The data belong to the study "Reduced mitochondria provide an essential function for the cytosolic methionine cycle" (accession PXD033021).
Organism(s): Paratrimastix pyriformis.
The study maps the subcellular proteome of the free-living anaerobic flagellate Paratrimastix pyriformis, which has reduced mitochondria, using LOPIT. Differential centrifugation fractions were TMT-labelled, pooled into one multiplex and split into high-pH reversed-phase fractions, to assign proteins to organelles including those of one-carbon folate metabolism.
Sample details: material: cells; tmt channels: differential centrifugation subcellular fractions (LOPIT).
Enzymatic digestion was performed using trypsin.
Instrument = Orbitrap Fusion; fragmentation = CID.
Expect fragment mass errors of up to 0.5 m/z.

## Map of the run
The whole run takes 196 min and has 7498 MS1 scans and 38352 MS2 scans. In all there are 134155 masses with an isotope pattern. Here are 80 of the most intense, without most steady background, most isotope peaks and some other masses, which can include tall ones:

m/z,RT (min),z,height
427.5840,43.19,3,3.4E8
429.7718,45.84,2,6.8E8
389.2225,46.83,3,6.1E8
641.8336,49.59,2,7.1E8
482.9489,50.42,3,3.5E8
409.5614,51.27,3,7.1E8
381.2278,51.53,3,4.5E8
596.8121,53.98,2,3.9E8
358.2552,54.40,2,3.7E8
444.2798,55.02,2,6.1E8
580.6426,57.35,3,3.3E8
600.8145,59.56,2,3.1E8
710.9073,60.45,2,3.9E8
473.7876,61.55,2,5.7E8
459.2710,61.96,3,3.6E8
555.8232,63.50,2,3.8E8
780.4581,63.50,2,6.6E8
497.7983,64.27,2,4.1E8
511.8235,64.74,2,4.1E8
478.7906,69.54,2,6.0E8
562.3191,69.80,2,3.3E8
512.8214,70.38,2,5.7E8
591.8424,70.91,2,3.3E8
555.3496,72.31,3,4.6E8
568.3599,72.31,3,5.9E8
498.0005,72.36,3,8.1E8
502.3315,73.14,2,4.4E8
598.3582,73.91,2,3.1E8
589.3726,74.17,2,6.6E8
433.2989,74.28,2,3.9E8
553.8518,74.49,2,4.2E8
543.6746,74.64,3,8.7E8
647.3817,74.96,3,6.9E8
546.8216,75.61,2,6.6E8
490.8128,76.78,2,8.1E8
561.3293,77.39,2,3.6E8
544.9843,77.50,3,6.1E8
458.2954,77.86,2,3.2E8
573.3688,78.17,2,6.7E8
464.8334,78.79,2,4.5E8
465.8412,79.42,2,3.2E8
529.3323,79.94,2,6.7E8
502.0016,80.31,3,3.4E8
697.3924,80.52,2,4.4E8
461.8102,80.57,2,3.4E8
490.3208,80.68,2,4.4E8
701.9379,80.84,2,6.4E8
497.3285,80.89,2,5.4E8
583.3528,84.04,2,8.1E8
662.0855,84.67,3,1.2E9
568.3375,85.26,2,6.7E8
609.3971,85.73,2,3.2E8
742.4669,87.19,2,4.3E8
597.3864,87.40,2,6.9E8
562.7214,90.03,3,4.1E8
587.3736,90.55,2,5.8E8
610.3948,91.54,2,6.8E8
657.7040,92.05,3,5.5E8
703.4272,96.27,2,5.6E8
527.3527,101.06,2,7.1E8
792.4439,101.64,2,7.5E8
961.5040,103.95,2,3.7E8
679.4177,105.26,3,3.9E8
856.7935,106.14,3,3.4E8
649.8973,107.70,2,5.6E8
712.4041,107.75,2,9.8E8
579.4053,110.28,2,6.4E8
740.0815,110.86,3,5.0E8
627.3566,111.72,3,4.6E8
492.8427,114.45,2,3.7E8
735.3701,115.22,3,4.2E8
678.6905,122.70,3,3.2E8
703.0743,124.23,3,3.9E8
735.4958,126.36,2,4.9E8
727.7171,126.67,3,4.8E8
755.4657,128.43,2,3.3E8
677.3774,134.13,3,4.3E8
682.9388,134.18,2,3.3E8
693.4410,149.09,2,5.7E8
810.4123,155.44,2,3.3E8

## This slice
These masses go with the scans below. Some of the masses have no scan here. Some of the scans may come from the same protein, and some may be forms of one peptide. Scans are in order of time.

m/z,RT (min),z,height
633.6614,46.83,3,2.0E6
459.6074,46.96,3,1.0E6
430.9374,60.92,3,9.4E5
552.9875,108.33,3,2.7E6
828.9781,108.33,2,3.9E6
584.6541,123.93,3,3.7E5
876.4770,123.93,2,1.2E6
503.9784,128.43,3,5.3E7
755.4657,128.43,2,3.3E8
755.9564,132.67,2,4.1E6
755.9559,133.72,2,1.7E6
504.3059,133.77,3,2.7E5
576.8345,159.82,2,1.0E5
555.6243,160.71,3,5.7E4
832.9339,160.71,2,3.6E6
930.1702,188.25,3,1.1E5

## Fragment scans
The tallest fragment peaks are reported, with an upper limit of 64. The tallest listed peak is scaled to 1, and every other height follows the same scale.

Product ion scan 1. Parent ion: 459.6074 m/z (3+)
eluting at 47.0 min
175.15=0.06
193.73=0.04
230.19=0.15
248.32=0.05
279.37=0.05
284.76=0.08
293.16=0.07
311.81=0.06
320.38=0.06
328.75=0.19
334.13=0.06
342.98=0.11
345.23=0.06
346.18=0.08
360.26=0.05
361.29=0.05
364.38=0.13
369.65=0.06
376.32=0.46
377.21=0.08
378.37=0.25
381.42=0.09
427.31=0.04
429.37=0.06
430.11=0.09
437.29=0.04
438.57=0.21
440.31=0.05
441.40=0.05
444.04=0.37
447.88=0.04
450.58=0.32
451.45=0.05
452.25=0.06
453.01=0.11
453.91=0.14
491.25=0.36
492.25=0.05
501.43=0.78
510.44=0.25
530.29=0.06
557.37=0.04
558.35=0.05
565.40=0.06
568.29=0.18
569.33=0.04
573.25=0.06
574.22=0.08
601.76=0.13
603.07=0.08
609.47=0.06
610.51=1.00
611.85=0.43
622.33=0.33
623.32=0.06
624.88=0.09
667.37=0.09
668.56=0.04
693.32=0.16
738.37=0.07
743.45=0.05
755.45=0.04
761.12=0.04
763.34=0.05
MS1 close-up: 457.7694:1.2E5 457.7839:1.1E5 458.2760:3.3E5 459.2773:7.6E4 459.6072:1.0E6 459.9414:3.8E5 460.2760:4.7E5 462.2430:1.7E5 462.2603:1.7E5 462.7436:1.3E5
Ranking: {"[TMT6plex]-RAQVAMDK[TMT6plex]": 0.99}
Labelled peaks: b(4)^2 (342.98) | y(1) (376.32) | y(1) M+1 (377.21) | b(5)^2 (378.37) | a(2) (429.37) | b(6)^2 (444.04) | prec-18^3 (453.91) | y(2) (491.25) | y(2) M+1 (492.25) | b(7)^2 (501.43) | a(3) (557.37) | b(3)-17 (568.29) | b(3)-17 M+1 (569.33) | y(3) (622.33) | y(3) M+1 (623.32) | y(4) (693.32) | b(5) (755.45)

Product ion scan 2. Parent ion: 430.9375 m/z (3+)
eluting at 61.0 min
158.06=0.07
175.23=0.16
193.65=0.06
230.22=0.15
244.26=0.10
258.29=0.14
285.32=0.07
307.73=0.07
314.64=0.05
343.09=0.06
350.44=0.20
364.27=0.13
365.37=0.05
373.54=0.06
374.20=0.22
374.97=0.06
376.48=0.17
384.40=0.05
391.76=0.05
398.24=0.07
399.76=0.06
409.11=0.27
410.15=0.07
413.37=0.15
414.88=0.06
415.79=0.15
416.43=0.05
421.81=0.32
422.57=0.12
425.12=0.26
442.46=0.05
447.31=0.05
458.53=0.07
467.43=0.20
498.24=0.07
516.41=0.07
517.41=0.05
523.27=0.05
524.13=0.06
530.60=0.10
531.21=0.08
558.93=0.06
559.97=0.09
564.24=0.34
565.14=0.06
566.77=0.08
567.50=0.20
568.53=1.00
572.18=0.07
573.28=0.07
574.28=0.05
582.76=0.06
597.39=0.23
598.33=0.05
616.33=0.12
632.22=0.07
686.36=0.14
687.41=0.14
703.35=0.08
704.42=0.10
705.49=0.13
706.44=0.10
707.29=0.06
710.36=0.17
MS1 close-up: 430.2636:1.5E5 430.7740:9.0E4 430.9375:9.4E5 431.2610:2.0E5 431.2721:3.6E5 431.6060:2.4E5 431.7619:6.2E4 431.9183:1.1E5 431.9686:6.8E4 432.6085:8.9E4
Ranking: {"[TMT6plex]-REVLMGK[TMT6plex]": 0.95}
Labelled peaks: b(2)^2 (258.29) | b(4)^2 (364.27) | y(1) (376.48) | prec-18^3 (425.12) | b(2)-17 (498.24) | y(3) (564.24) | y(3) M+1 (565.14) | b(3)-17 (597.39) | b(3)-17 M+1 (598.33)

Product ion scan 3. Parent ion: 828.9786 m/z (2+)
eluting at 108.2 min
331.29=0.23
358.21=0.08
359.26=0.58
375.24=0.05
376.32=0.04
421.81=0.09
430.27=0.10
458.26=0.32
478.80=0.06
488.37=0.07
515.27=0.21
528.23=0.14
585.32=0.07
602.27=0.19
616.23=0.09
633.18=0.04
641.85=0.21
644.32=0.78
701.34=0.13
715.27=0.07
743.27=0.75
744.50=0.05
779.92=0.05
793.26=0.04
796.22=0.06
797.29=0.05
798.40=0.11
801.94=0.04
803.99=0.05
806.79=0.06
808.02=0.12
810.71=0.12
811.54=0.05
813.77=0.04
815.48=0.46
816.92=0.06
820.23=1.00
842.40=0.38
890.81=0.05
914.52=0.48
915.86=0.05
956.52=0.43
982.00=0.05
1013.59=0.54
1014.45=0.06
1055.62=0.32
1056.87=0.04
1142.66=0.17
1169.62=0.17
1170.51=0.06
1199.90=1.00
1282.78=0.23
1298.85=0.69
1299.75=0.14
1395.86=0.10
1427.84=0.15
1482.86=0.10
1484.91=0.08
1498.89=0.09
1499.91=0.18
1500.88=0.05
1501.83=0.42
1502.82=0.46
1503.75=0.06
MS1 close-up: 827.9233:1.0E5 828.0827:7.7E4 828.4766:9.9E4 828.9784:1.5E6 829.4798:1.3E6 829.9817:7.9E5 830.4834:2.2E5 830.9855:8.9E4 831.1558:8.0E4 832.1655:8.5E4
Ranking: {"[TMT6plex]-EVGEVVNVNIISR": 0.99}
Labelled peaks: a(1) (331.29) | y(3)-17 (358.21) | b(1) (359.26) | y(3) (375.24) | a(2) (430.27) | b(2) (458.26) | y(4) (488.37) | b(3) (515.27) | y(5)-17 (585.32) | y(5) (602.27) | b(4) (644.32) | y(6) (701.34) | a(5) (715.27) | b(5) (743.27) | y(7)-17 (798.40) | y(7) (815.48) | prec-18^2 (820.23) | b(6) (842.40) | y(8) (914.52) | b(7) (956.52) | y(9) (1013.59) | y(9) M+1 (1014.45) | b(8) (1055.62) | y(10) (1142.66) | b(9) (1169.62) | b(9) M+1 (1170.51) | y(11) (1199.90) | b(10) (1282.78) | y(12) (1298.85) | y(12) M+1 (1299.75) | b(11) (1395.86) | b(12) (1482.86)

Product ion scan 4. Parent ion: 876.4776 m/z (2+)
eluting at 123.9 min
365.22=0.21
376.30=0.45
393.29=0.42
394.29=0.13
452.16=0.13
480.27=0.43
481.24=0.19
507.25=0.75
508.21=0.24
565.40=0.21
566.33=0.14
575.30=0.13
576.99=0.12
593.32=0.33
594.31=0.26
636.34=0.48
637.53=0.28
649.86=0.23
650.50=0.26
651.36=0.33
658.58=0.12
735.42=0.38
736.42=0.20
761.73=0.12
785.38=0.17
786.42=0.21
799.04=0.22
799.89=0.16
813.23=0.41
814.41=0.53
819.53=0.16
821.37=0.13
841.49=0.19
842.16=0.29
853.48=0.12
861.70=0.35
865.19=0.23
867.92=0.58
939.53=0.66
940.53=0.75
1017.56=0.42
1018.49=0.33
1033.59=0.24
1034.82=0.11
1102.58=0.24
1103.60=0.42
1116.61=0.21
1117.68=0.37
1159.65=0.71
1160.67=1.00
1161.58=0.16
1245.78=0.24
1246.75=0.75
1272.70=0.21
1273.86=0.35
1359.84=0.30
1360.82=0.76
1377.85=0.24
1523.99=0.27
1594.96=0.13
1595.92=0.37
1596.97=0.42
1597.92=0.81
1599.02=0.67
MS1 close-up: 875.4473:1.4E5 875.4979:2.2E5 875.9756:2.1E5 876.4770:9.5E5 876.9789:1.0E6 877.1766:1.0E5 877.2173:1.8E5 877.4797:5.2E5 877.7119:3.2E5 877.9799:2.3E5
Ranking: {"[TMT6plex]-YSLGYGFVEMK[TMT6plex]": 0.99}
Labelled peaks: a(1) (365.22) | y(1) (376.30) | b(1) (393.29) | b(1) M+1 (394.29) | a(2) (452.16) | b(2) (480.27) | y(2) (507.25) | y(2) M+1 (508.21) | a(3) (565.40) | b(3)-18 (575.30) | b(3) (593.32) | y(3) (636.34) | b(4) (650.50) | y(4) (735.42) | y(4) M+1 (736.42) | y(6) (939.53) | b(7) (1017.56) | b(7) M+1 (1018.49) | y(7) (1102.58) | b(8) (1116.61) | y(8) (1159.65) | b(9) (1245.78) | y(9) (1272.70) | y(10) (1359.84)

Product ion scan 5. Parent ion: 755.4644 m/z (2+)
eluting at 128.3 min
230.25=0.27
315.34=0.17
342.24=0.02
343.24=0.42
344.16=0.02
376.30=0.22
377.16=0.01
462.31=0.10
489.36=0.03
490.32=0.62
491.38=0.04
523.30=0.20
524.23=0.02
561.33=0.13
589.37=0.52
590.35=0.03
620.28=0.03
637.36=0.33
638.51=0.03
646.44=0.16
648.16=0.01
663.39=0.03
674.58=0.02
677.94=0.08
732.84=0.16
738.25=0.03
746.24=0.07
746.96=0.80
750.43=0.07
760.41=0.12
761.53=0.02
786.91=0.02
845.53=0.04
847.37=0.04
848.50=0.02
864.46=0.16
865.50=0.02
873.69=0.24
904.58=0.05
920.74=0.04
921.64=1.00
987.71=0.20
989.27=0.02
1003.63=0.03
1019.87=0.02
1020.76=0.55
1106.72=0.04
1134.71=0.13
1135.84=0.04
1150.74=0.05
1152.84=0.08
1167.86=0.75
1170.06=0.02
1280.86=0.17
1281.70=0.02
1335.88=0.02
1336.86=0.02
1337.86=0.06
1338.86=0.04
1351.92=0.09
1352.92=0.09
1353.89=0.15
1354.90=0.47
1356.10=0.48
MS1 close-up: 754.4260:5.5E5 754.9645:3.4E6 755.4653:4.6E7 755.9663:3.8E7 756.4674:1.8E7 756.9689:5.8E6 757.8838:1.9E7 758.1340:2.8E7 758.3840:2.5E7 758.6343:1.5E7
Ranking: {"[TMT6plex]-LFVGNLNFK[TMT6plex]": 0.99}
Labelled peaks: a(1) (315.34) | b(1) (343.24) | y(1) (376.30) | y(1) M+1 (377.16) | a(2) (462.31) | b(2) (490.32) | b(2) M+1 (491.38) | y(2) (523.30) | y(2) M+1 (524.23) | a(3) (561.33) | b(3) (589.37) | b(3) M+1 (590.35) | y(3)-17 (620.28) | y(3) (637.36) | y(3) M+1 (638.51) | b(4) (646.44) | y(4) (750.43) | b(5) (760.41) | b(5) M+1 (761.53) | a(6) (845.53) | y(5)-17 (847.37) | y(5)-17 M+1 (848.50) | y(5) (864.46) | y(5) M+1 (865.50) | b(6) (873.69) | y(6)-17 (904.58) | y(6) (921.64) | b(7) (987.71) | y(7)-17 (1003.63) | y(7) (1020.76) | a(8) (1106.72) | b(8) (1134.71) | b(8) M+1 (1135.84) | y(8)-17 (1150.74) | y(8) (1167.86)

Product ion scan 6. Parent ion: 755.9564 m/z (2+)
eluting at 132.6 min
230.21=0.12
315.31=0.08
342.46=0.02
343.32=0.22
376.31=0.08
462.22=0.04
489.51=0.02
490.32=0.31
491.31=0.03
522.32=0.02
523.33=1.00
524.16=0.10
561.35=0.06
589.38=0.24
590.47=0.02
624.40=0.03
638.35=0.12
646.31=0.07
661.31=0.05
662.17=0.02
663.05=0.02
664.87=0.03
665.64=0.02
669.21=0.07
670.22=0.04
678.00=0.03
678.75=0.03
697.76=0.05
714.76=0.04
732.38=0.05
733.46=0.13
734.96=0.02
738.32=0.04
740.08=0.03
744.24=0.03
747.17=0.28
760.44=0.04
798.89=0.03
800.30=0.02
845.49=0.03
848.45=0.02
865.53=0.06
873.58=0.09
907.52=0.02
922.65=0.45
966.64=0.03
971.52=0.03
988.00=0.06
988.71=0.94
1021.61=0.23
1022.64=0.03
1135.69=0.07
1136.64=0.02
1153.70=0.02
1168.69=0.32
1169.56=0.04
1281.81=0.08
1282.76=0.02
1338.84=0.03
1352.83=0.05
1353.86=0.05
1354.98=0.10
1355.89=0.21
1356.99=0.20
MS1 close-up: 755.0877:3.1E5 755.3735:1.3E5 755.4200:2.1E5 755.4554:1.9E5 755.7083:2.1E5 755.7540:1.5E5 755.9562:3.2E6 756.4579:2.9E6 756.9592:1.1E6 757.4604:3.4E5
Compared with scan 5, the neutral mass is about 0.98 Da heavier. Recurring here: scan 5's b(1), b(2), b(3), b(4), b(5), b(6), y(1) and y(2).
Ranking: {"[TMT6plex]-LFVGNLN[Deamidated]FK[TMT6plex]": 0.99}
Labelled peaks: a(1) (315.31) | b(1) (343.32) | y(1) (376.31) | b(2) (490.32) | b(2) M+1 (491.31) | y(2) (523.33) | y(2) M+1 (524.16) | a(3) (561.35) | b(3) (589.38) | b(3) M+1 (590.47) | y(3) (638.35) | b(4) (646.31) | y(4)-18 (733.46) | prec-18^2 (747.17) | b(5) (760.44) | y(5)-17 (848.45) | y(5) (865.53) | b(6) (873.58) | y(6) (922.65) | b(7)-17 (971.52) | b(7) (988.71) | y(7) (1021.61) | y(7) M+1 (1022.64) | b(8) (1135.69) | b(8) M+1 (1136.64) | y(8) (1168.69) | y(8) M+1 (1169.56)

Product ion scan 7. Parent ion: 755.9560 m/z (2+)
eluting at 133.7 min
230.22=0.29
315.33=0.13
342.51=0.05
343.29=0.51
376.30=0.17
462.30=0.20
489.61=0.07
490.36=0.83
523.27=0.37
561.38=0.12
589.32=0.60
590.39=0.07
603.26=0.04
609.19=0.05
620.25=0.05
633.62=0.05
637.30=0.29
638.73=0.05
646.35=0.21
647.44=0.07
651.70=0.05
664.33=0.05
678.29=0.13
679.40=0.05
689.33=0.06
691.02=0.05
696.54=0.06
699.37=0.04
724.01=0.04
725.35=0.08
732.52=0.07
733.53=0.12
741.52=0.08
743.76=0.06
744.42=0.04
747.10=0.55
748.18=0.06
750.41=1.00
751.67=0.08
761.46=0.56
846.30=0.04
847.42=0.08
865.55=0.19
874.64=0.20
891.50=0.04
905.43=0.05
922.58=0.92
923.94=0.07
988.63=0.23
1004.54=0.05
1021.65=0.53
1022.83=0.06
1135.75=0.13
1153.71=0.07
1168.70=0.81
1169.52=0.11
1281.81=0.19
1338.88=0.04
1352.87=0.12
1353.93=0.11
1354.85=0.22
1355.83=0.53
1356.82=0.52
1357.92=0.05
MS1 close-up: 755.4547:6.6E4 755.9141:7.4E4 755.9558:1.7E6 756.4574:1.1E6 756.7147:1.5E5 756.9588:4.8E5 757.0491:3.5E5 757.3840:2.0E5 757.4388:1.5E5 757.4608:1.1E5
The same precursor as scan 6. A modification may sit on another residue here, which would move the fragments between the two sites. Shared peaks include scan 6's b(7), b(8), y(1), y(2), y(5), y(6), y(7) and y(8).
Ranking: {"[TMT6plex]-LFVGN[Deamidated]LNFK[TMT6plex]": 0.99}
Labelled peaks: a(1) (315.33) | b(1) (343.29) | y(1) (376.30) | b(2) (490.36) | y(2) (523.27) | a(3) (561.38) | b(3) (589.32) | b(3) M+1 (590.39) | y(3) (637.30) | b(4) (646.35) | b(4) M+1 (647.44) | y(4)-18 (732.52) | y(4)-17 or a(5) (733.53) | b(5)-17 (744.42) | prec-18^2 (747.10) | y(4) (750.41) | b(5) (761.46) | y(5) (865.55) | b(6) (874.64) | y(6)-17 (905.43) | y(6) (922.58) | b(7) (988.63) | y(7)-17 (1004.54) | y(7) (1021.65) | y(7) M+1 (1022.83) | b(8) (1135.75) | y(8) (1168.70) | y(8) M+1 (1169.52)

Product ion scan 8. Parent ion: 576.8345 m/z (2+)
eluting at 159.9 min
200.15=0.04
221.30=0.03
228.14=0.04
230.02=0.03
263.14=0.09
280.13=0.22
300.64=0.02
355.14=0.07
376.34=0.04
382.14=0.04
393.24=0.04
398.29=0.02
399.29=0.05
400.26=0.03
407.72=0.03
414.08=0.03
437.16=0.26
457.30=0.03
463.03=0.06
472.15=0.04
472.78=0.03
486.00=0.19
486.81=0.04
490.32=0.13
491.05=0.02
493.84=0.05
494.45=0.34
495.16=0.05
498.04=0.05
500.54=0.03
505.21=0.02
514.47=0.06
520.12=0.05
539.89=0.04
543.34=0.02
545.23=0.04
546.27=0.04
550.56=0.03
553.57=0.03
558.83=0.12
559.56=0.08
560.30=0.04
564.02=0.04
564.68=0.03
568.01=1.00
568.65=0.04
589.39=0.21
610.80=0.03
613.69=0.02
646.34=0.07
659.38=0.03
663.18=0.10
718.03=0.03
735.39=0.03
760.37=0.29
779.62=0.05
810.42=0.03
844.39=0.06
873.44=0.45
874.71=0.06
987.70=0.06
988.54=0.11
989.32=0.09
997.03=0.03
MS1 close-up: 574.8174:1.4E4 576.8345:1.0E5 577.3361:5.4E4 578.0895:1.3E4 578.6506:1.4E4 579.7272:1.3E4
Compared with scan 5, this peptide measures about 357.26 Da lighter. Shared peaks include scan 5's b(2), b(3), b(4), b(5), b(6) and b(7). Moved by the same mass: scan 5's y(3) to 280.13 (y(2) here), y(4) to 393.24 (y(3) here), y(7) to 663.18 (y(6) here), y(8) to 810.42 (y(7) here).
Ranking: {"[TMT6plex]-LFVGNLNF": 0.99}
Labelled peaks: y(2)-17 (263.14) | y(2) (280.13) | y(3) (393.24) | b(2) (490.32) | y(5)-18 (546.27) | prec-18^2 (568.01) | b(3) (589.39) | b(4) (646.34) | y(6) (663.18) | b(5) (760.37) | y(7) (810.42) | b(6) (873.44) | b(7) (987.70)

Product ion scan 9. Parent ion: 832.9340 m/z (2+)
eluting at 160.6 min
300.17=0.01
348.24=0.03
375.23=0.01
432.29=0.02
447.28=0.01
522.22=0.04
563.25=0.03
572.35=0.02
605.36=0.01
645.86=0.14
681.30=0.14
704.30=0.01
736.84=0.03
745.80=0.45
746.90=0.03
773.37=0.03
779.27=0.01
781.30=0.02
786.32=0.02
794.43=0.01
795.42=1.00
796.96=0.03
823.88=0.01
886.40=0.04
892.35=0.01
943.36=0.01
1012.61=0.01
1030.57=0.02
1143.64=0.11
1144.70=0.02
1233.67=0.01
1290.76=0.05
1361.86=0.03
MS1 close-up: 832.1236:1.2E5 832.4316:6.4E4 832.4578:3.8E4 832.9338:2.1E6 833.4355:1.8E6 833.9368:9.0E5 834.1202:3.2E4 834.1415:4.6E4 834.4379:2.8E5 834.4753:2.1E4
Ranking: {"[TMT6plex]-TTPDELGSLFAEVG": 0.90}
Labelled peaks: y(4) (375.23) | b(2) (432.29) | y(5) (522.22) | b(5) (773.37) | b(6) (886.40) | b(8) (1030.57) | b(9) (1143.64) | b(9) M+1 (1144.70) | b(10) (1290.76) | b(11) (1361.86)

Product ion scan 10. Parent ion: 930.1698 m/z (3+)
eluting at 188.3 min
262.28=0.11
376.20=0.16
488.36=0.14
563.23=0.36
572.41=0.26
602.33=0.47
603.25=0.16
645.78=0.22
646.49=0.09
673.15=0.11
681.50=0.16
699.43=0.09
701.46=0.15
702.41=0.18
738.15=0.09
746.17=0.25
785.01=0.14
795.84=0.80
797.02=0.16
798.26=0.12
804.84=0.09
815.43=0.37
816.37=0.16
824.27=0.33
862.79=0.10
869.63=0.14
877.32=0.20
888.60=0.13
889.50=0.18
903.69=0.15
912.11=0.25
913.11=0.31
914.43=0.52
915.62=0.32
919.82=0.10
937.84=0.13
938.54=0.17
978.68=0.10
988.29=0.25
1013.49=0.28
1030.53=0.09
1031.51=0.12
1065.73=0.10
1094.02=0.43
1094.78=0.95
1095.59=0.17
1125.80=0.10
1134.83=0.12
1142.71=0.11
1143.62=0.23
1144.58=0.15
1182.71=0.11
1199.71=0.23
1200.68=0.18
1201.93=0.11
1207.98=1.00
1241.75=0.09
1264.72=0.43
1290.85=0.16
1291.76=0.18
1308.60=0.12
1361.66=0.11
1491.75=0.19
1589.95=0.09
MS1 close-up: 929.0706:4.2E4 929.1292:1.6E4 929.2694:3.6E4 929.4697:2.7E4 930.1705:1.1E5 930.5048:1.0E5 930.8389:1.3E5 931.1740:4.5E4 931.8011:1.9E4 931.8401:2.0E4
Against scan 9, this peptide measures about 1123.63 Da heavier. The peaks in common include scan 9's b(8), b(9) and b(11).
Ranking: {"[TMT6plex]-TTPDELGSLFAEVGEVVNVNIISR": 0.99}
Labelled peaks: y(2) (262.28) | y(4) (488.36) | y(5) (602.33) | y(5) M+1 (603.25) | b(11)^2 (681.50) | y(6) (701.46) | b(12)^2 (746.17) | b(13)^2 (795.84) | y(7) (815.43) | y(7) M+1 (816.37) | b(14)^2 (824.27) | b(15)^2 (888.60) | y(8) (914.43) | y(8) M+1 (915.62) | b(16)^2 (937.84) | b(17)-18^2 (978.68) | y(9) (1013.49) | b(8) (1030.53) | b(19)^2 (1094.02) | y(10) (1142.71) | b(9) (1143.62) | b(9) M+1 (1144.58) | y(11)-17 (1182.71) | y(11) (1199.71) | y(11) M+1 (1200.68) | b(21)^2 (1207.98) | b(11) (1361.66) | b(13) (1589.95)

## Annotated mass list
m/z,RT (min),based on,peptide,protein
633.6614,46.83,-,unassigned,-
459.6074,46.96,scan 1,[TMT6plex]-RAQVAMDK[TMT6plex],Glycine-rich RNA binding protein (A0ABQ8U990)
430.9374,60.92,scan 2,[TMT6plex]-REVLMGK[TMT6plex],Glycine-rich RNA binding protein (A0ABQ8U990)
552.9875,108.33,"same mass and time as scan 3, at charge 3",[TMT6plex]-EVGEVVNVNIISR,Glycine-rich RNA binding protein (A0ABQ8U990)
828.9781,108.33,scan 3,[TMT6plex]-EVGEVVNVNIISR,Glycine-rich RNA binding protein (A0ABQ8U990)
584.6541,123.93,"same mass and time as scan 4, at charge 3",[TMT6plex]-YSLGYGFVEMK[TMT6plex],Glycine-rich RNA binding protein (A0ABQ8U990)
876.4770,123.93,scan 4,[TMT6plex]-YSLGYGFVEMK[TMT6plex],Glycine-rich RNA binding protein (A0ABQ8U990)
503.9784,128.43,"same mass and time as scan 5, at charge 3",[TMT6plex]-LFVGNLNFK[TMT6plex],Glycine-rich RNA binding protein (A0ABQ8U990)
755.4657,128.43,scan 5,[TMT6plex]-LFVGNLNFK[TMT6plex],Glycine-rich RNA binding protein (A0ABQ8U990)
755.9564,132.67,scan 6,[TMT6plex]-LFVGNLN[Deamidated]FK[TMT6plex],Glycine-rich RNA binding protein (A0ABQ8U990)
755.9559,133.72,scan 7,[TMT6plex]-LFVGN[Deamidated]LNFK[TMT6plex],Glycine-rich RNA binding protein (A0ABQ8U990)
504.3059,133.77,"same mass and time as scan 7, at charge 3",[TMT6plex]-LFVGN[Deamidated]LNFK[TMT6plex],Glycine-rich RNA binding protein (A0ABQ8U990)
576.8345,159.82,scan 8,[TMT6plex]-LFVGNLNF,Glycine-rich RNA binding protein (A0ABQ8U990)
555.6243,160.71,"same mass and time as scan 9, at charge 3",[TMT6plex]-TTPDELGSLFAEVG,Glycine-rich RNA binding protein (A0ABQ8U990)
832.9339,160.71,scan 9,[TMT6plex]-TTPDELGSLFAEVG,Glycine-rich RNA binding protein (A0ABQ8U990)
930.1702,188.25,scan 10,[TMT6plex]-TTPDELGSLFAEVGEVVNVNIISR,Glycine-rich RNA binding protein (A0ABQ8U990)

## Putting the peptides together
- Scans 1, 2, 3, 4, 5, 6, 7, 8, 9 and 10: 8 peptides of Glycine-rich RNA binding protein (PAPYR_9071, A0ABQ8U990). These scans cover residues 212-218, 288-320, 323-333 and 340-347 of its 547 residues.